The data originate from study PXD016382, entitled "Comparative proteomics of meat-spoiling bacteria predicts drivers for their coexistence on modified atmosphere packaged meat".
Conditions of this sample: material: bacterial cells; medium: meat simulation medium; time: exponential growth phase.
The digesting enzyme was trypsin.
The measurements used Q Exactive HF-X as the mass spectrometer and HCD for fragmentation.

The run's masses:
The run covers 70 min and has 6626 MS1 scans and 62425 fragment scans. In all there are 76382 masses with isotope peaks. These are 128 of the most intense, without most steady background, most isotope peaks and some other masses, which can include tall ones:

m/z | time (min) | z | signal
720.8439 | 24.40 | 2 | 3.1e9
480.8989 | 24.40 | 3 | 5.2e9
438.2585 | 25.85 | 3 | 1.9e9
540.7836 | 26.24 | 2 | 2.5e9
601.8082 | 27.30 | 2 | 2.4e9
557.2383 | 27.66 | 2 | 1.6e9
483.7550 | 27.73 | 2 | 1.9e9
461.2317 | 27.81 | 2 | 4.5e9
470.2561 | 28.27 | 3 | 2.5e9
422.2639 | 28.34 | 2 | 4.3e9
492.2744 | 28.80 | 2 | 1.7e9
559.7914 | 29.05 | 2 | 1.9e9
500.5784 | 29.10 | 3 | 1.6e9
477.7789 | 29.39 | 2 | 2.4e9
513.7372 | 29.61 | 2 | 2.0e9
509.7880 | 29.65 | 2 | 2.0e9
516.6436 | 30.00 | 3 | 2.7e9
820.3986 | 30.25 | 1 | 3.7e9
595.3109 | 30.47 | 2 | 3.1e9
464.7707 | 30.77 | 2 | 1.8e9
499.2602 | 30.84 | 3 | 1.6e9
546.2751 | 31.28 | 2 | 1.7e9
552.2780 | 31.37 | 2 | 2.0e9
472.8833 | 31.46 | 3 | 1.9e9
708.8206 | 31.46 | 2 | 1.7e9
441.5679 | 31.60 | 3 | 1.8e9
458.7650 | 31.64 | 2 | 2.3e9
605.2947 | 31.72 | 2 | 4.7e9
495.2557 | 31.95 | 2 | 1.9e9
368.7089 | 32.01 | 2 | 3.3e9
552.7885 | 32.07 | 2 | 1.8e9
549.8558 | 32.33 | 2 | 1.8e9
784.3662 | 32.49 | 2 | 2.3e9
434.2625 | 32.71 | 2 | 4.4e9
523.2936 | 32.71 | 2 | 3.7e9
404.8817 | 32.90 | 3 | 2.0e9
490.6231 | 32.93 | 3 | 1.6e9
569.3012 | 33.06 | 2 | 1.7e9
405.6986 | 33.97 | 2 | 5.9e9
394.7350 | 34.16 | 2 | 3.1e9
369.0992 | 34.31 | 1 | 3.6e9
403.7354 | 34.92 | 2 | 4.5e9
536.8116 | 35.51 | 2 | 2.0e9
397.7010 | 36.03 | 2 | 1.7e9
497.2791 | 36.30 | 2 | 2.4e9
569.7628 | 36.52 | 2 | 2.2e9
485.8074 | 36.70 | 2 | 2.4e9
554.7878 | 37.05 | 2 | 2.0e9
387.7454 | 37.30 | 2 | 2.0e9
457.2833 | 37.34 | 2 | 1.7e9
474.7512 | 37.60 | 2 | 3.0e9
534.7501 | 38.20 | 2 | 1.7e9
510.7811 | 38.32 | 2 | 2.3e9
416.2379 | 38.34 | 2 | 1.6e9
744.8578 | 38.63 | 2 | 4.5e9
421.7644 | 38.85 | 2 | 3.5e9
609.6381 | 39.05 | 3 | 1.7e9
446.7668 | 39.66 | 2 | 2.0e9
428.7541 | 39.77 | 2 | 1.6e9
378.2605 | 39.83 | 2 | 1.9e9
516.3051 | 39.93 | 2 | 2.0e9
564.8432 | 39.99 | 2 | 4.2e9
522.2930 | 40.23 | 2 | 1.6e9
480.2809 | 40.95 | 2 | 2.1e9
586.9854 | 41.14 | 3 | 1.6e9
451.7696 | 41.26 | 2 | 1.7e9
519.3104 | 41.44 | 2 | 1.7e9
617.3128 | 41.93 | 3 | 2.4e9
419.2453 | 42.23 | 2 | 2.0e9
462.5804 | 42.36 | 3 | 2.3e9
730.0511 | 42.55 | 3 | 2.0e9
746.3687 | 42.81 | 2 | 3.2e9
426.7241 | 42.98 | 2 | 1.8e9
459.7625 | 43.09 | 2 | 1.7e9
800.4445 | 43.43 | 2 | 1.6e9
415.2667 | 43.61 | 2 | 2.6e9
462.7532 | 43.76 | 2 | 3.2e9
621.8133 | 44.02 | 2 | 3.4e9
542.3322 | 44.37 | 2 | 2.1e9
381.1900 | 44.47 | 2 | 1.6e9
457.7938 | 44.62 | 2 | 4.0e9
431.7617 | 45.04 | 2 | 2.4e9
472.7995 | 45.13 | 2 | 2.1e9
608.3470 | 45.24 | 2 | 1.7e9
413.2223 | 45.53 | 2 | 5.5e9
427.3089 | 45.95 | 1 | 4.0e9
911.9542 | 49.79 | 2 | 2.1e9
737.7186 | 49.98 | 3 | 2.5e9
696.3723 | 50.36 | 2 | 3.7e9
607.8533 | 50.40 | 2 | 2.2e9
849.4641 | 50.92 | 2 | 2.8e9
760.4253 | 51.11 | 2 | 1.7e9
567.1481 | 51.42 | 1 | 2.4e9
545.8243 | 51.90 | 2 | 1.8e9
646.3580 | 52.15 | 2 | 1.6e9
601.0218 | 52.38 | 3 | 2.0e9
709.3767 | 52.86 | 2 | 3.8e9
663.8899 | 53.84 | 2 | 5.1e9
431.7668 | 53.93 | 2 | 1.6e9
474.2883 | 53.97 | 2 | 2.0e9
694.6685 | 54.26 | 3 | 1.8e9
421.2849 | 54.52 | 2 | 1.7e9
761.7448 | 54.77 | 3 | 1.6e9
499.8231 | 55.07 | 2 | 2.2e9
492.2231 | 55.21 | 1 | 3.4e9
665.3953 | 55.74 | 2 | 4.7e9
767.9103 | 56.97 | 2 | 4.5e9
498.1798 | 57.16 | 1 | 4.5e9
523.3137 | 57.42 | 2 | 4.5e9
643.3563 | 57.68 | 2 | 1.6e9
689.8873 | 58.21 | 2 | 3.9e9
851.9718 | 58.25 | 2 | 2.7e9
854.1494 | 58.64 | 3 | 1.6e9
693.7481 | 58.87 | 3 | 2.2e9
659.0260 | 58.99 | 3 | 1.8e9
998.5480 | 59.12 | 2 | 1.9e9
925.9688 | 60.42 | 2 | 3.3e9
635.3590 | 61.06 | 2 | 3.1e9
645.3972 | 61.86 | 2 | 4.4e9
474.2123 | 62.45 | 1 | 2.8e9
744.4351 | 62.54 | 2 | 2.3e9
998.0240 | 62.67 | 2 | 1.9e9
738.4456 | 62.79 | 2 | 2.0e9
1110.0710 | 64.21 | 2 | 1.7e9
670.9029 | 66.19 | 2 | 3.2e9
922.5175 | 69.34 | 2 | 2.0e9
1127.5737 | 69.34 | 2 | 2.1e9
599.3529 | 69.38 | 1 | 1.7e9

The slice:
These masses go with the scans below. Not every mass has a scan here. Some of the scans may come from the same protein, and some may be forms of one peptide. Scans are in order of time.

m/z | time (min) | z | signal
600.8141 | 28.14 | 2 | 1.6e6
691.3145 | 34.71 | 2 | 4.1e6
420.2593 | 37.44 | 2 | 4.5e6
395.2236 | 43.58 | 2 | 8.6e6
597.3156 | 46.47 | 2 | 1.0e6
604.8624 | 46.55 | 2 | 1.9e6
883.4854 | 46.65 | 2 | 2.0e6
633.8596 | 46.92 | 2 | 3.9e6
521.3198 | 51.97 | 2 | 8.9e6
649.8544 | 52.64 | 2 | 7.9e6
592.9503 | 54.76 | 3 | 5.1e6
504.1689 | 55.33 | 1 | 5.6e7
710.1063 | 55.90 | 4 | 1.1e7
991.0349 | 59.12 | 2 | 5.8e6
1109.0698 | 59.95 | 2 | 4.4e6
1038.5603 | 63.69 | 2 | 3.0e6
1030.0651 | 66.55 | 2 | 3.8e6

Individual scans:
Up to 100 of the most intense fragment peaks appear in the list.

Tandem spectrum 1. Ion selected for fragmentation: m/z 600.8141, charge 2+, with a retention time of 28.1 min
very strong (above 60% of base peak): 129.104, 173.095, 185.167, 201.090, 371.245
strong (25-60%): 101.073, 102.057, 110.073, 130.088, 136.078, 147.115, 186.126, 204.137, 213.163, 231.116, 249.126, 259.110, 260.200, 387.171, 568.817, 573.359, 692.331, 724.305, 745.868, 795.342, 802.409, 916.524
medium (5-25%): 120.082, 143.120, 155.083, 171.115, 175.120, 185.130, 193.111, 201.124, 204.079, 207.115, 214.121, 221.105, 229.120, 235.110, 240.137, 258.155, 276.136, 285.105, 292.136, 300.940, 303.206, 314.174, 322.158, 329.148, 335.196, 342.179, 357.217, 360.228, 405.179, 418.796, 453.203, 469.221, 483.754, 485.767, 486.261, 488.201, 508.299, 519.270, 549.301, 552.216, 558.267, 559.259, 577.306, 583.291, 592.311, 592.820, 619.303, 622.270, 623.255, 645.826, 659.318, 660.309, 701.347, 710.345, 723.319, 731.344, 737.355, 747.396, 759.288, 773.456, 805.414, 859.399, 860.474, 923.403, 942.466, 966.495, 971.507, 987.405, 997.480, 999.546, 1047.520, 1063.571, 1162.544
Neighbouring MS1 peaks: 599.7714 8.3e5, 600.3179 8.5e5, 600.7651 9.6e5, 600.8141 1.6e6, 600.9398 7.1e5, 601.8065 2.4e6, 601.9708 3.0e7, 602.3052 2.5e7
Best hit: HM[Oxidation]AIEAATGVGK
Confidence: 0.90
Source protein: 3'-5' exonuclease DinG (dinG, A0AAW9K8G3)
Assigned peaks: 147.115 = y1, 204.137 = y2, 303.206 = y3, 360.228 = y4, 916.524 = y10, 1063.571 = y11, 285.105 = b2, 469.221 = b4, 997.480 = b10, 129.104 = y1-H2O, 130.088 = y1-NH3, 186.126 = y2-H2O, 221.105 = b2-CH4SO, 568.817 = parent-CH4SO(2+), 102.057 = Imm-E, 110.073 = Imm-H

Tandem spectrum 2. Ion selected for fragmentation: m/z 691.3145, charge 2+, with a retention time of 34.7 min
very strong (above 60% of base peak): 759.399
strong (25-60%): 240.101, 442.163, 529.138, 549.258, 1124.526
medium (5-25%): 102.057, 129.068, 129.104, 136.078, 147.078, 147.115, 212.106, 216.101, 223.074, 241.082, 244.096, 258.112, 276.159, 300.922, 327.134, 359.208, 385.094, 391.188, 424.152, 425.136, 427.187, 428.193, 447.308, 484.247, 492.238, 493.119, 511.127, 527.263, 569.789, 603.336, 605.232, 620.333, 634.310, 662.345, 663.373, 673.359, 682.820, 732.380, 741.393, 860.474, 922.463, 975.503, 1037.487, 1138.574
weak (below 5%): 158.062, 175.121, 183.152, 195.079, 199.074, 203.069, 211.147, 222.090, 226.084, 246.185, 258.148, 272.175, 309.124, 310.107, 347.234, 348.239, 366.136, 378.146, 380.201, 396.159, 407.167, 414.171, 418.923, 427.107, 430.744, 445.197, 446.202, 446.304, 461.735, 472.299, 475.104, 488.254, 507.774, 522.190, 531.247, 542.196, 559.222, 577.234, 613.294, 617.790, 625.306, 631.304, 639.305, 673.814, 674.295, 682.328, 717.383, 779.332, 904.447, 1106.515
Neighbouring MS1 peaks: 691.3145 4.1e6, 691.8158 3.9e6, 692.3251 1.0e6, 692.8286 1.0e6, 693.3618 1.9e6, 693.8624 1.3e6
Best hit: EQSDYPLGTDEK
Confidence: 0.90
Source protein: 3'-5' exonuclease DinG (dinG, A0AAW9K8G3)
Assigned peaks: 147.115 = y1, 276.159 = y2, 391.188 = y3, 492.238 = y4, 549.258 = y5, 662.345 = y6, 759.399 = y7, 380.201 = y7(2+), 922.463 = y8, 461.735 = y8(2+), 1037.487 = y9, 1124.526 = y10, 258.112 = b2, 129.104 = y1-H2O, 258.148 = y2-H2O, 531.247 = y5-H2O, 741.393 = y7-H2O, 904.447 = y8-H2O, 1106.515 = y10-H2O, 617.790 = y11-H2O(2+), 240.101 = b2-H2O, 241.082 = b2-NH3, 327.134 = b3-H2O, 442.163 = b4-H2O, 605.232 = b5-H2O, 102.057 = a1, 183.152 = int. PL-CO, 203.069 = int. SD, 211.147 = int. PL, 216.101 = int. QS, 366.136 = int. SDY, 484.247 = int. PLGTD, 613.294 = int. PLGTDE, 136.078 = Imm-Y
Further peaks fit a co-eluting peptide: NEYDKEMLSPR [z=2] - 175.121 = y1, 244.096 = b2, 272.175 = y2, 359.208 = y3, 522.190 = b4, 603.336 = y5, 732.380 = y6, 779.332 = b6, 860.474 = y7, 975.503 = y8, 1138.574 = y9

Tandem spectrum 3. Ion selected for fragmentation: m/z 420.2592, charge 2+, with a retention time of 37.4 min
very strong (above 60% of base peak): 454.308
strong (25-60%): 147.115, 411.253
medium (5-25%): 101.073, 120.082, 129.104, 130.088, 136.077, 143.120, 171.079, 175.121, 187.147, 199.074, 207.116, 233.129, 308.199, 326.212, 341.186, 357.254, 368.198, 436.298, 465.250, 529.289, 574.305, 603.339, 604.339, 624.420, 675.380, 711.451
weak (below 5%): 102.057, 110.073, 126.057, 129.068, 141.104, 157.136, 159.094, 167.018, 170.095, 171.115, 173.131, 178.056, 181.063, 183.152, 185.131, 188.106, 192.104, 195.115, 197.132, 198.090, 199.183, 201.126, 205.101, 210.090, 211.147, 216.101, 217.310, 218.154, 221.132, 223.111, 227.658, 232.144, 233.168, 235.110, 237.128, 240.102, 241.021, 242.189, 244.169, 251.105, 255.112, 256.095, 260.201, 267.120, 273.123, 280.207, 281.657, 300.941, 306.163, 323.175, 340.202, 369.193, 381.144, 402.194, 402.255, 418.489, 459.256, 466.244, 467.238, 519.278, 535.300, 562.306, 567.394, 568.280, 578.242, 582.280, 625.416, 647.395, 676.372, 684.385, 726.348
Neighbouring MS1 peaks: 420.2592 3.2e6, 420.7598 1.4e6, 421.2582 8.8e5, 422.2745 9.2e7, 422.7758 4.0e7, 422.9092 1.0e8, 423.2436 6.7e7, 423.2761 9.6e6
Best hit: QSGLPPLK
Confidence: 0.99
Source protein: 3'-5' exonuclease DinG (dinG, A0AAW9K8G3)
Assigned peaks: 147.115 = y1, 260.201 = y2, 357.254 = y3, 454.308 = y4, 227.658 = y4(2+), 567.394 = y5, 624.420 = y6, 711.451 = y7, 216.101 = b2, 273.123 = b3, 129.104 = y1-H2O, 130.088 = y1-NH3, 242.189 = y2-H2O, 436.298 = y4-H2O, 198.090 = b2-H2O, 199.074 = b2-NH3, 255.112 = b3-H2O, 256.095 = b3-NH3, 368.198 = b4-H2O, 465.250 = b5-H2O, 562.306 = b6-H2O, 676.372 = b7-NH3, 101.073 = a1, 188.106 = a2, 411.253 = parent-H2O(2+), 143.120 = int. GL-CO, 171.115 = int. GL, 183.152 = int. LP-CO, 195.115 = int. PP, 211.147 = int. LP, 308.199 = int. LPP

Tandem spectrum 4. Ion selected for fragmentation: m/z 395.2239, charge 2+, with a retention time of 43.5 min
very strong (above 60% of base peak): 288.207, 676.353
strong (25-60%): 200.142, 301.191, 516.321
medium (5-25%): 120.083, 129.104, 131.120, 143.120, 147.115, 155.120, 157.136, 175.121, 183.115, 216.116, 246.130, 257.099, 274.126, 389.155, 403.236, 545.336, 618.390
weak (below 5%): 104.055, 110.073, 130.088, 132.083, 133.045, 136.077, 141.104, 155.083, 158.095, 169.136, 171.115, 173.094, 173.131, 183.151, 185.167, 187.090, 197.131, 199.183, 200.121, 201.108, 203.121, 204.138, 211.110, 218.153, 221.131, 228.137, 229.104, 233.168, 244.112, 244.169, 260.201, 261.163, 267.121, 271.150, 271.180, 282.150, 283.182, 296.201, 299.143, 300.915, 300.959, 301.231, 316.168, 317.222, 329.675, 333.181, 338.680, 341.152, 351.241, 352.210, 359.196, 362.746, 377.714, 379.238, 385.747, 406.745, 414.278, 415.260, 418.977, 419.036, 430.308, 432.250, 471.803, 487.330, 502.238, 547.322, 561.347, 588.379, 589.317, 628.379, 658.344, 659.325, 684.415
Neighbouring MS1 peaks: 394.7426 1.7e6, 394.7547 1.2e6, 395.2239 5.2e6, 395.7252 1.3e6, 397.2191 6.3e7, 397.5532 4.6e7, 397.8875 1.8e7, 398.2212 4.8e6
Best hit: GWLVDAK at M+1
Confidence: 0.85
Source protein: 3'-5' exonuclease DinG (dinG, A0AAW9K8G3)
Assigned peaks: 147.115 = y1, 218.153 = y2, 333.181 = y3, 432.250 = y4, 545.336 = y5, 244.112 = b2, 129.104 = y1-H2O, 130.088 = y1-NH3, 200.142 = y2-H2O, 216.116 = a2

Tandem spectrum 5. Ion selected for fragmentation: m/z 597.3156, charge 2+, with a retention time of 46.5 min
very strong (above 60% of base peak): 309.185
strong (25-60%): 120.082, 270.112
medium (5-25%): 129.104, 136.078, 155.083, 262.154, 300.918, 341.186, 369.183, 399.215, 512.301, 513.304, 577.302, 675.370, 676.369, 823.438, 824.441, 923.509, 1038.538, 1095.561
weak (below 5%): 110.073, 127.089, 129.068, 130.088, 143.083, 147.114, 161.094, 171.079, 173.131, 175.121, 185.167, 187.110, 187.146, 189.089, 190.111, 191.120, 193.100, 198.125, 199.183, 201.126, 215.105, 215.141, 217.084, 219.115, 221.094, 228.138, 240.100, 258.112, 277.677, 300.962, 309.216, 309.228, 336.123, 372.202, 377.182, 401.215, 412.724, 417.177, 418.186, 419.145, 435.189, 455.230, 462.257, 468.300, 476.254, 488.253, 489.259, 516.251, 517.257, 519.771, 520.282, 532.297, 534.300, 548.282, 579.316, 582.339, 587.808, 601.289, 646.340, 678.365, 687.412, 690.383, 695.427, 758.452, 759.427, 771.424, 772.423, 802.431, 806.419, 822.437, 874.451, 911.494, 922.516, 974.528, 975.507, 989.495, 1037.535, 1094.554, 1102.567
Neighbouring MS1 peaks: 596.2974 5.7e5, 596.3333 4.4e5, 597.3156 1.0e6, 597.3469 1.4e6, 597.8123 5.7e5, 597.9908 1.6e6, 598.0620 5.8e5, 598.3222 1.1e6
Best hit: FATDINPLM[Oxidation]R
Confidence: 0.90
Source protein: 3'-5' exonuclease DinG (dinG, A0AAW9K8G3)
Assigned peaks: 175.121 = y1, 532.297 = y4, 646.340 = y5, 759.427 = y6, 874.451 = y7, 975.507 = y8, 488.253 = y8(2+), 219.115 = b2, 435.189 = b4, 548.282 = b5, 468.300 = y4-CH4SO, 582.339 = y5-CH4SO, 695.427 = y6-CH4SO, 417.177 = b4-H2O, 191.120 = a2, 520.282 = a5, 120.082 = Imm-F

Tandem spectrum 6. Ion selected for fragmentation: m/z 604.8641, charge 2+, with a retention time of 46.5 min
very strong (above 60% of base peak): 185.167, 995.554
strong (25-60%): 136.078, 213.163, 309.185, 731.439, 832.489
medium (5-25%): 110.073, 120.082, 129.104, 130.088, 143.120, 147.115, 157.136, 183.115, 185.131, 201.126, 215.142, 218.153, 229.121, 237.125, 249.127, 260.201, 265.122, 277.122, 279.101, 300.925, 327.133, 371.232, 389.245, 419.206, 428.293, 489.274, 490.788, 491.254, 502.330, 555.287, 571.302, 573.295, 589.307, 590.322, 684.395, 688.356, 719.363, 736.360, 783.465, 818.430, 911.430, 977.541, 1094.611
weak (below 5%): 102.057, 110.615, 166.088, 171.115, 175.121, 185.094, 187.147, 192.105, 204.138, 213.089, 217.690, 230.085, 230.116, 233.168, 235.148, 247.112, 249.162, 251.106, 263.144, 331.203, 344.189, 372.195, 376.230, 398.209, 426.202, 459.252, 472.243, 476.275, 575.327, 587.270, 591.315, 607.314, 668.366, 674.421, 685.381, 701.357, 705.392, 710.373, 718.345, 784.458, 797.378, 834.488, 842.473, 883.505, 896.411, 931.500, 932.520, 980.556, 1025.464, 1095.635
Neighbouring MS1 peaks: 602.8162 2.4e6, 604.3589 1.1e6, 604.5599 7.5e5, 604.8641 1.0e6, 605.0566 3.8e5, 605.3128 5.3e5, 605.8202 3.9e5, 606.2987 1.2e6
Best hit: IVYTGATLEIK at M+1
Confidence: 0.99
Source protein: 3'-5' exonuclease DinG (dinG, A0AAW9K8G3)
Assigned peaks: 147.115 = y1, 260.201 = y2, 389.245 = y3, 502.330 = y4, 674.421 = y6, 731.439 = y7, 832.489 = y8, 995.554 = y9, 213.163 = b2, 376.230 = b3, 129.104 = y1-H2O, 130.088 = y1-NH3, 371.232 = y3-H2O, 977.541 = y9-H2O, 489.274 = y9-H2O(2+), 185.167 = a2, 187.147 = int. TL-CO, 215.142 = int. TL, 230.116 = int. TGA, 235.148 = int. VY-CO, 237.125 = int. YT-CO, 247.112 = int. YT-H2O, 263.144 = int. VY, 265.122 = int. YT, 344.189 = int. TLE, 102.057 = Imm-E, 136.078 = Imm-Y

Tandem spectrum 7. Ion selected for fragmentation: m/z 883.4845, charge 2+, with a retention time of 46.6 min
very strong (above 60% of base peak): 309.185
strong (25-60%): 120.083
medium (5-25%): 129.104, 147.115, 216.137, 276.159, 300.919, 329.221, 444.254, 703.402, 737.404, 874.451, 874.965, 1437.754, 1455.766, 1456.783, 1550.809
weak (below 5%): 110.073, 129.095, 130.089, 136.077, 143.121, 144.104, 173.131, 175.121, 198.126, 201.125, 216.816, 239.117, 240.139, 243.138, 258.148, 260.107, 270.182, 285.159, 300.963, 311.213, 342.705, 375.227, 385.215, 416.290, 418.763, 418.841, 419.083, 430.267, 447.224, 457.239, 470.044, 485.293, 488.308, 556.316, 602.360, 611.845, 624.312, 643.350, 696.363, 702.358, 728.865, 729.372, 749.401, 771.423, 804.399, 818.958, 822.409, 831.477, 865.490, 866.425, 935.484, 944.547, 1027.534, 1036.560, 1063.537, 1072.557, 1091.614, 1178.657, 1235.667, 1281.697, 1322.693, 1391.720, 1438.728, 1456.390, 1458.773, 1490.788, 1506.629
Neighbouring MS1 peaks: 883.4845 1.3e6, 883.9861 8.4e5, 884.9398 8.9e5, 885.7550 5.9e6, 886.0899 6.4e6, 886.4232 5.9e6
Best hit: SKLDSGSFLQTNLVEK
Confidence: 0.99
Source protein: 3'-5' exonuclease DinG (dinG, A0AAW9K8G3)
Assigned peaks: 147.115 = y1, 276.159 = y2, 375.227 = y3, 488.308 = y4, 602.360 = y5, 703.402 = y6, 944.547 = y8, 1091.614 = y9, 1178.657 = y10, 1235.667 = y11, 1322.693 = y12, 1550.809 = y14, 216.137 = b2, 329.221 = b3, 822.409 = b8, 935.484 = b9, 1063.537 = b10, 1391.720 = b13, 696.363 = b13(2+), 1490.788 = b14, 129.104 = y1-H2O, 130.089 = y1-NH3, 258.148 = y2-H2O, 198.126 = b2-H2O, 311.213 = b3-H2O, 804.399 = b8-H2O, 874.451 = parent-H2O(2+), 874.965 = parent-NH3(2+), 457.239 = int. LQTN, 120.083 = Imm-F

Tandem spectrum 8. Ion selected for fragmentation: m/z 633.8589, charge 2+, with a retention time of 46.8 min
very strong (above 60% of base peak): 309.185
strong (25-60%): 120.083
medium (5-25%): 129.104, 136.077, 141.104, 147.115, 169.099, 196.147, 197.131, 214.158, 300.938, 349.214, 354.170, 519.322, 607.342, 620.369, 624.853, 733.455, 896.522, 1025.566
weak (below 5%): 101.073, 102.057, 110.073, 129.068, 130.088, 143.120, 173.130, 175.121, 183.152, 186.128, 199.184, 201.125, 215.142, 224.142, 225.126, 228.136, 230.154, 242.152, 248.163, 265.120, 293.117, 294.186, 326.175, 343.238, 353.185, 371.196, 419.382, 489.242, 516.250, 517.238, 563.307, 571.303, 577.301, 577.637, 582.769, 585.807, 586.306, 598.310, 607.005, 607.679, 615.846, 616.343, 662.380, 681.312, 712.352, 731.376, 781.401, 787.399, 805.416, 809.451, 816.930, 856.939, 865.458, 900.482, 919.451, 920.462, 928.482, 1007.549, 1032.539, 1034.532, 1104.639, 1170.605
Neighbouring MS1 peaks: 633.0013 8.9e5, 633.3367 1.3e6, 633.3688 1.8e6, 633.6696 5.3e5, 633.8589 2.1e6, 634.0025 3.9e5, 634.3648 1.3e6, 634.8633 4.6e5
Best hit: QIEYLTGITTK
Confidence: 0.99
Source protein: 3'-5' exonuclease DinG (dinG, A0AAW9K8G3)
Assigned peaks: 147.115 = y1, 248.163 = y2, 349.214 = y3, 519.322 = y5, 620.369 = y6, 733.455 = y7, 896.522 = y8, 1025.566 = y9, 242.152 = b2, 371.196 = b3, 805.416 = b7, 129.104 = y1-H2O, 130.088 = y1-NH3, 230.154 = y2-H2O, 1007.549 = y9-H2O, 224.142 = b2-H2O, 225.126 = b2-NH3, 353.185 = b3-H2O, 354.170 = b3-NH3, 516.250 = b4-H2O, 517.238 = b4-NH3, 731.376 = b6-NH3, 101.073 = a1, 214.158 = a2, 624.853 = parent-H2O(2+), 102.057 = Imm-E, 136.077 = Imm-Y

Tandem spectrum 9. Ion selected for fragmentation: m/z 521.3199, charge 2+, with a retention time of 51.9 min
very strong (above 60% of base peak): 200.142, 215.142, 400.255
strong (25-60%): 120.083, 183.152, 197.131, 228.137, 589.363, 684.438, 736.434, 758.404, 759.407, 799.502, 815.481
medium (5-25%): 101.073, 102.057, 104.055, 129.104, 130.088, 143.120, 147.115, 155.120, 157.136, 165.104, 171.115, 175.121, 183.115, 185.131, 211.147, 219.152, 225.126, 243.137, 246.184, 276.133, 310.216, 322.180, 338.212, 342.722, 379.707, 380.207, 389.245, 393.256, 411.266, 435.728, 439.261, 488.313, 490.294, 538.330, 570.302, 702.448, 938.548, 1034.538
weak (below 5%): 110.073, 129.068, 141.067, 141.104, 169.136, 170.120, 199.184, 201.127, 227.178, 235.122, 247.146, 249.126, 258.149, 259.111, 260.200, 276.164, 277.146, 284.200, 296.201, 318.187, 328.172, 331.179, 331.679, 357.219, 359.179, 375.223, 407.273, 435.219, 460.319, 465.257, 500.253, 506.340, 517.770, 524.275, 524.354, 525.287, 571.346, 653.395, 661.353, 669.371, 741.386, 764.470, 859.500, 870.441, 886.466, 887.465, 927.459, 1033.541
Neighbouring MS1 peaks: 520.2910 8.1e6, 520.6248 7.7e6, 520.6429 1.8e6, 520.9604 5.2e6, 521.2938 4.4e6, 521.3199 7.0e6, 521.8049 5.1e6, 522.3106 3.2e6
Best hit: ELPLVTLEK
Confidence: 0.95
Source protein: 3'-5' exonuclease DinG (dinG, A0AAW9K8G3)
Assigned peaks: 147.115 = y1, 389.245 = y3, 490.294 = y4, 589.363 = y5, 702.448 = y6, 799.502 = y7, 400.255 = y7(2+), 243.137 = b2, 653.395 = b6, 129.104 = y1-H2O, 130.088 = y1-NH3, 258.149 = y2-H2O, 571.346 = y5-H2O, 684.438 = y6-H2O, 342.722 = y6-H2O(2+), 225.126 = b2-H2O, 322.180 = b3-H2O, 102.057 = a1, 215.142 = a2, 310.216 = int. PLV, 411.266 = int. PLVT, 524.354 = int. PLVTL
Further peaks fit a co-eluting peptide: EIIAVFQPHTFTR [z=3] - 175.121 = y1, 661.353 = y5, 758.404 = y6, 886.466 = y7, 1033.541 = y8

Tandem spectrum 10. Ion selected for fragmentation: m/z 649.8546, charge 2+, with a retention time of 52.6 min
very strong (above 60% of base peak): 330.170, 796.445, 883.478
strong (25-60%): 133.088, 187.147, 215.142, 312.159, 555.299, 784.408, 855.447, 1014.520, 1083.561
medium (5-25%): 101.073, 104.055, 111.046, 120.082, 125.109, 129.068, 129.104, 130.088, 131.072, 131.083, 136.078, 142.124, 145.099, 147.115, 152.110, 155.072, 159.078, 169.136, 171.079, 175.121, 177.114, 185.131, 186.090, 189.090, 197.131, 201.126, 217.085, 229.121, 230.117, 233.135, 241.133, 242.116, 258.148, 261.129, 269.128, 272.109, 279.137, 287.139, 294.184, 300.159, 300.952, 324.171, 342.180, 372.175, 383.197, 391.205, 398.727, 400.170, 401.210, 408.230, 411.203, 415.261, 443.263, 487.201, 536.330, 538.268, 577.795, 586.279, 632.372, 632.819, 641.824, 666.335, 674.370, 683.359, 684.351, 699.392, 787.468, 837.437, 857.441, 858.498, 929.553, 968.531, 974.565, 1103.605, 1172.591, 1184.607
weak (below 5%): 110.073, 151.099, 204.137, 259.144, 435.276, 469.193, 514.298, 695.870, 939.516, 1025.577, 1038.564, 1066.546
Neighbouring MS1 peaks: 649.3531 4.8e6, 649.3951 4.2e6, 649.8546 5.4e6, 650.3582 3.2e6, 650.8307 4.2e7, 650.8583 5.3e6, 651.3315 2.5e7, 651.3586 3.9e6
Best hit: LTDLATQFNFK at M+1
Confidence: 0.99
Source protein: 3'-5' exonuclease DinG (dinG, A0AAW9K8G3)
Assigned peaks: 147.115 = y1, 294.184 = y2, 408.230 = y3, 555.299 = y4, 683.359 = y5, 342.180 = y5(2+), 784.408 = y6, 855.447 = y7, 968.531 = y8, 1083.561 = y9, 1184.607 = y10, 215.142 = b2, 330.170 = b3, 514.298 = b5, 129.104 = y1-H2O, 130.088 = y1-NH3, 391.205 = y3-NH3, 538.268 = y4-NH3, 666.335 = y5-NH3, 837.437 = y7-H2O, 197.131 = b2-H2O, 312.159 = b3-H2O, 187.147 = a2, 300.159 = int. DLA, 401.210 = int. TDLA, 101.073 = Imm-Q, 120.082 = Imm-F

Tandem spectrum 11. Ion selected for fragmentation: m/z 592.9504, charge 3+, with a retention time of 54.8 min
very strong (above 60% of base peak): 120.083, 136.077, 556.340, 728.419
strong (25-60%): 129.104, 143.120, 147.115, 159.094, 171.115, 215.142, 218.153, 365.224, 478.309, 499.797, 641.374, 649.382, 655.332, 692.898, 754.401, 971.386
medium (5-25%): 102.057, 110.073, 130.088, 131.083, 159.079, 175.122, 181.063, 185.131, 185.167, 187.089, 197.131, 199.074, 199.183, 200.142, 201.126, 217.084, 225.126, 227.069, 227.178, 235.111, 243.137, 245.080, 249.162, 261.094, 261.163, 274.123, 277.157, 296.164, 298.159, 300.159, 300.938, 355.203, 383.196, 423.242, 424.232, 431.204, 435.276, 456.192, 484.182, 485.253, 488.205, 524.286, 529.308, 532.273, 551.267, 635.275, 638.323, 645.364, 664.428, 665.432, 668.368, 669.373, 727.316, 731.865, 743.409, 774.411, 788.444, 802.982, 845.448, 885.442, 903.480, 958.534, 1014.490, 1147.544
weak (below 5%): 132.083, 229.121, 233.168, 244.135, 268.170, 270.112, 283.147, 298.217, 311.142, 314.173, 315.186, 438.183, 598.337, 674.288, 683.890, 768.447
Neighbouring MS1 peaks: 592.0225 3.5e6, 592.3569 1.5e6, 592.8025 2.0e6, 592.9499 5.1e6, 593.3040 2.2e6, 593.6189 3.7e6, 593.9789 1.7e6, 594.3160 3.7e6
Best hit: EDAWKDEDFYLFAK
Confidence: 0.99
Source protein: 3'-5' exonuclease DinG (dinG, A0AAW9K8G3)
Assigned peaks: 147.115 = y1, 218.153 = y2, 365.224 = y3, 478.309 = y4, 641.374 = y5, 788.444 = y6, 903.480 = y7, 1147.544 = y9, 638.323 = y10(2+), 245.080 = b2, 129.104 = y1-H2O, 130.088 = y1-NH3, 200.142 = y2-H2O, 201.126 = y2-NH3, 227.069 = b2-H2O, 727.316 = b6-H2O, 971.386 = b8-H2O, 102.057 = a1, 217.084 = a2, 488.205 = int. KDED, 120.083 = Imm-F, 136.077 = Imm-Y, 159.094 = Imm-W
Further peaks fit a co-eluting peptide: GLEMVMTTFR [z=2] - 171.115 = b2, 175.122 = y1, 300.159 = b3, 423.242 = y3, 431.204 = b4, 524.286 = y4, 655.332 = y5, 754.401 = y6, 885.442 = y7, 1014.490 = y8

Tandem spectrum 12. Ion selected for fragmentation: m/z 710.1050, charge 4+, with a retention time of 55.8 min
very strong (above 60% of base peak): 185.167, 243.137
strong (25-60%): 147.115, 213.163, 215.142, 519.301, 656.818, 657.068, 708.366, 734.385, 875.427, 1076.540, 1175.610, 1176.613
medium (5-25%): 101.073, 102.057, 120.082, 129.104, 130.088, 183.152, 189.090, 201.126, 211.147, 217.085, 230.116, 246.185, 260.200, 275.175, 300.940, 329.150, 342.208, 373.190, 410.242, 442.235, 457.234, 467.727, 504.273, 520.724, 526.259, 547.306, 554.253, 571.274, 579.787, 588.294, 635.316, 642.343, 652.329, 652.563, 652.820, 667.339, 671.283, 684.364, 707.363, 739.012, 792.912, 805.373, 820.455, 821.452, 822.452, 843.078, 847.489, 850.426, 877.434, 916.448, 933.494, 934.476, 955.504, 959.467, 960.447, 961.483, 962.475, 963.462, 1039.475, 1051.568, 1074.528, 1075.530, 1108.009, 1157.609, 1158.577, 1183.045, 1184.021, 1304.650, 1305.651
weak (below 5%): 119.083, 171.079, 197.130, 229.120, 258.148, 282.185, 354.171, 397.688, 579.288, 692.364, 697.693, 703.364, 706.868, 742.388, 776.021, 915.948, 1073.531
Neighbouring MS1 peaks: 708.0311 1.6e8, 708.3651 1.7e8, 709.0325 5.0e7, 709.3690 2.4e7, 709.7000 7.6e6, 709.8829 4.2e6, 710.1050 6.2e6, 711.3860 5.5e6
Best hit: LVPLAQHC[Carbamidomethyl]SMDTAEFFSDRLEELK at M+1
Confidence: 0.90
Close rivals: LVPLAQ[Deamidated]HC[Carbamidomethyl]SMDTAEFFSDRLEELK (confidence 0.05)
Deamidation and a 13C precursor both add about 1 Da.
Source protein: 3'-5' exonuclease DinG (dinG, A0AAW9K8G3)
Assigned peaks for the leading candidate: 147.115 = y1, 260.200 = y2, 642.343 = y10(2+), 706.868 = y11(2+), 742.388 = y12(2+), 792.912 = y13(2+), 850.426 = y14(2+), 915.948 = y15(2+), 959.467 = y16(2+), 1039.475 = y17(2+), 1108.009 = y18(2+), 739.012 = y18(3+), 805.373 = y20(3+), 843.078 = y21(3+), 875.427 = y22(3+), 656.818 = y22(4+), 213.163 = b2, 129.104 = y1-H2O, 130.088 = y1-NH3, 185.167 = a2, 101.073 = Imm-Q, 102.057 = Imm-E, 120.082 = Imm-F, 657.068 = y22(4+)+i, 707.363 = y11(2+)+i, 916.448 = y15(2+)+i

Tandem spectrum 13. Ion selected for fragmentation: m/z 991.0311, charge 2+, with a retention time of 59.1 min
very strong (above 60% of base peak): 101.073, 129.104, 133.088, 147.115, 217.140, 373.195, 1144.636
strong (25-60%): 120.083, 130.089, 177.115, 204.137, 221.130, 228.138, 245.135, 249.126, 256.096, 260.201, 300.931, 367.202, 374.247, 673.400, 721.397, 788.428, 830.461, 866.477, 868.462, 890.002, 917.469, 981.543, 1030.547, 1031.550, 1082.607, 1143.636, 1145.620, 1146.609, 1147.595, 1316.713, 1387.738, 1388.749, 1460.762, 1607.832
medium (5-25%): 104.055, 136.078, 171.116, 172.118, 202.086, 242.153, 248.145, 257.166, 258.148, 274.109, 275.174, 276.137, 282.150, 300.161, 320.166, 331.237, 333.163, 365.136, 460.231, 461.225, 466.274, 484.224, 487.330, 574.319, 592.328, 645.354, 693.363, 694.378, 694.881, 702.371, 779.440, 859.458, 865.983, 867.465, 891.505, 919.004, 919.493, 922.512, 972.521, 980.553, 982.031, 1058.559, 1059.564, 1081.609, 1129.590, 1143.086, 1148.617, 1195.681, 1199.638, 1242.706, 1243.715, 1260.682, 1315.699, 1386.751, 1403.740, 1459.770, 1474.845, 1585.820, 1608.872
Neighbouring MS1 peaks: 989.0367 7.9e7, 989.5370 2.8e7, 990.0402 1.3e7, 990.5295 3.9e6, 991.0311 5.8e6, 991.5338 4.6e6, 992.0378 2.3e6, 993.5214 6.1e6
Best hit: MIQFGC[Carbamidomethyl]VLIEDGEIVQK at M+2
Confidence: 0.90
Source protein: 3'-5' exonuclease DinG (dinG, A0AAW9K8G3)
Assigned peaks: 147.115 = y1, 275.174 = y2, 374.247 = y3, 487.330 = y4, 673.400 = y6, 788.428 = y7, 917.469 = y8, 1030.547 = y9, 1143.636 = y10, 1242.706 = y11, 1459.770 = y13, 245.135 = b2, 373.195 = b3, 129.104 = y1-H2O, 130.089 = y1-NH3, 257.166 = y2-H2O, 258.148 = y2-NH3, 693.363 = y12-NH3(2+), 217.140 = a2, 282.150 = int. GEI-H2O, 300.161 = int. GEI, 333.163 = int. QFG, 101.073 = Imm-Q, 104.055 = Imm-M, 120.083 = Imm-F, 1031.550 = y9+i, 1144.636 = y10+i, 1243.715 = y11+i, 1460.762 = y13+i

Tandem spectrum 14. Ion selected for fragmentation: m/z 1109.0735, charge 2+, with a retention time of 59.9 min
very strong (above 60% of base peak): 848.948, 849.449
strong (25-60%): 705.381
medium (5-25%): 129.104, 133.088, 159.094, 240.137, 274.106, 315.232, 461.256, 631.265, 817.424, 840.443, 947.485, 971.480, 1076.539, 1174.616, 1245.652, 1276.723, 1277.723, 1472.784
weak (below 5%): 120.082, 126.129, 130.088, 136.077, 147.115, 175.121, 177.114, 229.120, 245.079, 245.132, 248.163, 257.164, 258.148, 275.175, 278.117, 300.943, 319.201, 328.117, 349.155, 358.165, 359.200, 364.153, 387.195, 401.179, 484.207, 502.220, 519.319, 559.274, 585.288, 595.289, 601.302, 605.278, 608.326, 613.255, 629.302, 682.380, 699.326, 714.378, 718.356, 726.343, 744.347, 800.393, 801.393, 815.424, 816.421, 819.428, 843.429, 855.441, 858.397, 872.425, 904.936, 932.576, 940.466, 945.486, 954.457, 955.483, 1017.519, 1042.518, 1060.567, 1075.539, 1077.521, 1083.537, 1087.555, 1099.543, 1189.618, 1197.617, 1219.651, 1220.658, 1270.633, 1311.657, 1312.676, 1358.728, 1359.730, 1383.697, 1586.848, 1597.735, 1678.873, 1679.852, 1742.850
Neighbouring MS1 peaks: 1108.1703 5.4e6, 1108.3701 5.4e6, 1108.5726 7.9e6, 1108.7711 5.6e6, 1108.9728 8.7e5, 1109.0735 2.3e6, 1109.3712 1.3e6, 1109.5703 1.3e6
Best hit: TGDIDELNLANLNQPFWQK at M+1
Confidence: 0.99
Source protein: 3'-5' exonuclease DinG (dinG, A0AAW9K8G3)
Assigned peaks: 147.115 = y1, 275.175 = y2, 461.256 = y3, 608.326 = y4, 705.381 = y5, 947.485 = y7, 1060.567 = y8, 1174.616 = y9, 1245.652 = y10, 1358.728 = y11, 1472.784 = y12, 274.106 = b3, 387.195 = b4, 502.220 = b5, 631.265 = b6, 744.347 = b7, 858.397 = b8, 971.480 = b9, 1042.518 = b10, 1383.697 = b13, 129.104 = y1-H2O, 130.088 = y1-NH3, 257.164 = y2-H2O, 258.148 = y2-NH3, 816.421 = y6-NH3, 848.948 = y14-H2O(2+), 849.449 = y14-NH3(2+), 484.207 = b5-H2O, 613.255 = b6-H2O, 726.343 = b7-H2O, 954.457 = b9-NH3, 229.120 = int. DI, 245.079 = int. DE, 245.132 = int. PF, 358.165 = int. IDE, 559.274 = int. QPFW, 120.082 = Imm-F, 159.094 = Imm-W, 817.424 = y6-NH3+i, 1359.730 = y11+i

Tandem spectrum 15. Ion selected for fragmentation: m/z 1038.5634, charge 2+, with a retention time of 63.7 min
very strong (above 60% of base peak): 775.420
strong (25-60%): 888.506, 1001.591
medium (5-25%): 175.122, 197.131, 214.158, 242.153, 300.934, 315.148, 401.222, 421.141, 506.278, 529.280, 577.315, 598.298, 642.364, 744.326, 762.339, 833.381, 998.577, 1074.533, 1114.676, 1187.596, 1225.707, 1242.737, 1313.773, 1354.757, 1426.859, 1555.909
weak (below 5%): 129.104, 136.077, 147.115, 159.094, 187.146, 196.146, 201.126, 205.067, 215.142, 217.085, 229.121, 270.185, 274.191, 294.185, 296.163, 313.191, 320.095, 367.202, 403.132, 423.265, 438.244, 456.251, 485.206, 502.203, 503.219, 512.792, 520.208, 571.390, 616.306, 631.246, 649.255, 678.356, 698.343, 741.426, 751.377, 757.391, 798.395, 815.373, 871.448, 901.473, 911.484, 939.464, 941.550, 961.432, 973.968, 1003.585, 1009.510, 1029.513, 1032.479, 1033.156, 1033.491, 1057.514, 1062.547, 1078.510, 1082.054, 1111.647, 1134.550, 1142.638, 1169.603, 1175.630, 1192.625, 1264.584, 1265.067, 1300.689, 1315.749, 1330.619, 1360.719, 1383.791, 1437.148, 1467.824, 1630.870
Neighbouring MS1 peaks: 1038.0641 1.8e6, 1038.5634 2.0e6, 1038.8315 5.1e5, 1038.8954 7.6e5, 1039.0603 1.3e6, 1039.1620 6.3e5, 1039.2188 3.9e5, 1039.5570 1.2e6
Best hit: GM[Oxidation]DTVELAQILLPTAPSFR at M+1
Confidence: 0.99
Source protein: 3'-5' exonuclease DinG (dinG, A0AAW9K8G3)
Assigned peaks: 175.122 = y1, 506.278 = y4, 577.315 = y5, 775.420 = y7, 888.506 = y8, 1001.591 = y9, 1114.676 = y10, 1242.737 = y11, 1313.773 = y12, 1426.859 = y13, 1555.909 = y14, 205.067 = b2, 320.095 = b3, 421.141 = b4, 520.208 = b5, 649.255 = b6, 762.339 = b7, 833.381 = b8, 961.432 = b9, 1074.533 = b10, 1300.689 = b12, 1225.707 = y11-NH3, 403.132 = b4-H2O, 502.203 = b5-H2O, 631.246 = b6-H2O, 698.343 = b7-CH4SO, 744.326 = b7-H2O, 815.373 = b8-H2O, 1169.603 = b11-H2O, 201.126 = int. TV, 214.158 = int. QI-CO, 217.085 = int. DT, 229.121 = int. VE, 242.153 = int. QI, 313.191 = int. LAQ, 367.202 = int. PTAP

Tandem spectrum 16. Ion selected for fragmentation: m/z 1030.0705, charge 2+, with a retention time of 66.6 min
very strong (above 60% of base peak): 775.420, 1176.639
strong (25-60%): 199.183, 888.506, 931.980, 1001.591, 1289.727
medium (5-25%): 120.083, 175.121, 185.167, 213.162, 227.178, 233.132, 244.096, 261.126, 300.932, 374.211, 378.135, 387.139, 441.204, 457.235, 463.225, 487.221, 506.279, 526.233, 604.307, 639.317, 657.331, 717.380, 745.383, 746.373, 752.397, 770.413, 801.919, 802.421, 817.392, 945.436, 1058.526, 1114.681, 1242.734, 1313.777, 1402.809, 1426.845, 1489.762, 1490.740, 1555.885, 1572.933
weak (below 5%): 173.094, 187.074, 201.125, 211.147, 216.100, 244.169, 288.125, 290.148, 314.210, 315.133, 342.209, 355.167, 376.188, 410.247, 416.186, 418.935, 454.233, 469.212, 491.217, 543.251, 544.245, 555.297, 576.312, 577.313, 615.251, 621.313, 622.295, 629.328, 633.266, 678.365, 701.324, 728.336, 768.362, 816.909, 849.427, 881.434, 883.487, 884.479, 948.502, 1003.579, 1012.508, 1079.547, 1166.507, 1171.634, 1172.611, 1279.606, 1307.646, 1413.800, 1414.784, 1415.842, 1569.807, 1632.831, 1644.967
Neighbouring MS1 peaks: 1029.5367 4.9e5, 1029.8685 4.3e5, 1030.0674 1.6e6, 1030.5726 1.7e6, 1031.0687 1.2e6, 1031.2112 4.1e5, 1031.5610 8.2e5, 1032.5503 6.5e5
Best hit: GMDTVELAQILLPTAPSFR
Confidence: 0.90
Source protein: 3'-5' exonuclease DinG (dinG, A0AAW9K8G3)
Assigned peaks: 175.121 = y1, 506.279 = y4, 577.313 = y5, 678.365 = y6, 775.420 = y7, 888.506 = y8, 1001.591 = y9, 1114.681 = y10, 1242.734 = y11, 1313.777 = y12, 1426.845 = y13, 1555.885 = y14, 633.266 = b6, 817.392 = b8, 945.436 = b9, 1058.526 = b10, 1171.634 = b11, 387.139 = b4-H2O, 615.251 = b6-H2O, 728.336 = b7-H2O, 342.209 = int. VEL, 454.233 = int. PTAPS, 120.083 = Imm-F
Further peaks fit a co-eluting peptide: IVTNPDIDLMVLDVMM[Oxidation]PK [z=2] - 213.162 = b2, 244.169 = y2, 314.210 = b3, 621.313 = y5, 849.427 = y7, 948.502 = y8, 1079.547 = y9, 1632.831 = y14

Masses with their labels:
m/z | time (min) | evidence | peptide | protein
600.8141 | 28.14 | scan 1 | HM[Oxidation]AIEAATGVGK | dinG
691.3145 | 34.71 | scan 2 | EQSDYPLGTDEK | dinG
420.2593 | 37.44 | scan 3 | QSGLPPLK | dinG
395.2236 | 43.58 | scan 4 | GWLVDAK at M+1 | dinG
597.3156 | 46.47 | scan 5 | FATDINPLM[Oxidation]R | dinG
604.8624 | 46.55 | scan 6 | IVYTGATLEIK at M+1 | dinG
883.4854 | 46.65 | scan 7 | SKLDSGSFLQTNLVEK | dinG
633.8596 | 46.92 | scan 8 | QIEYLTGITTK | dinG
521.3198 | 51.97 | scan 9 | ELPLVTLEK | dinG
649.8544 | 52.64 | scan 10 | LTDLATQFNFK at M+1 | dinG
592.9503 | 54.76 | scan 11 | EDAWKDEDFYLFAK | dinG
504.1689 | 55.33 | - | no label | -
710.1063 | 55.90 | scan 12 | LVPLAQHC[Carbamidomethyl]SMDTAEFFSDRLEELK at M+1 | dinG
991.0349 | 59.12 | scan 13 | MIQFGC[Carbamidomethyl]VLIEDGEIVQK at M+2 | dinG
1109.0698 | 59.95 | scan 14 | TGDIDELNLANLNQPFWQK at M+1 | dinG
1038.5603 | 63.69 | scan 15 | GM[Oxidation]DTVELAQILLPTAPSFR at M+1 | dinG
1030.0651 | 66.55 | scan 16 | GMDTVELAQILLPTAPSFR | dinG

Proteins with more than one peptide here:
- Scans 1, 2, 3, 4, 5, 6, 7, 8, 9, 10, 11, 12, 13, 14, 15 and 16: 15 peptides of 3'-5' exonuclease DinG (dinG, A0AAW9K8G3). These scans cover residues 28-54, 58-68, 110-117, 120-149, 176-208, 240-251, 283-294, 387-405, 410-430, 664-679 and 683-693 of its 935 residues.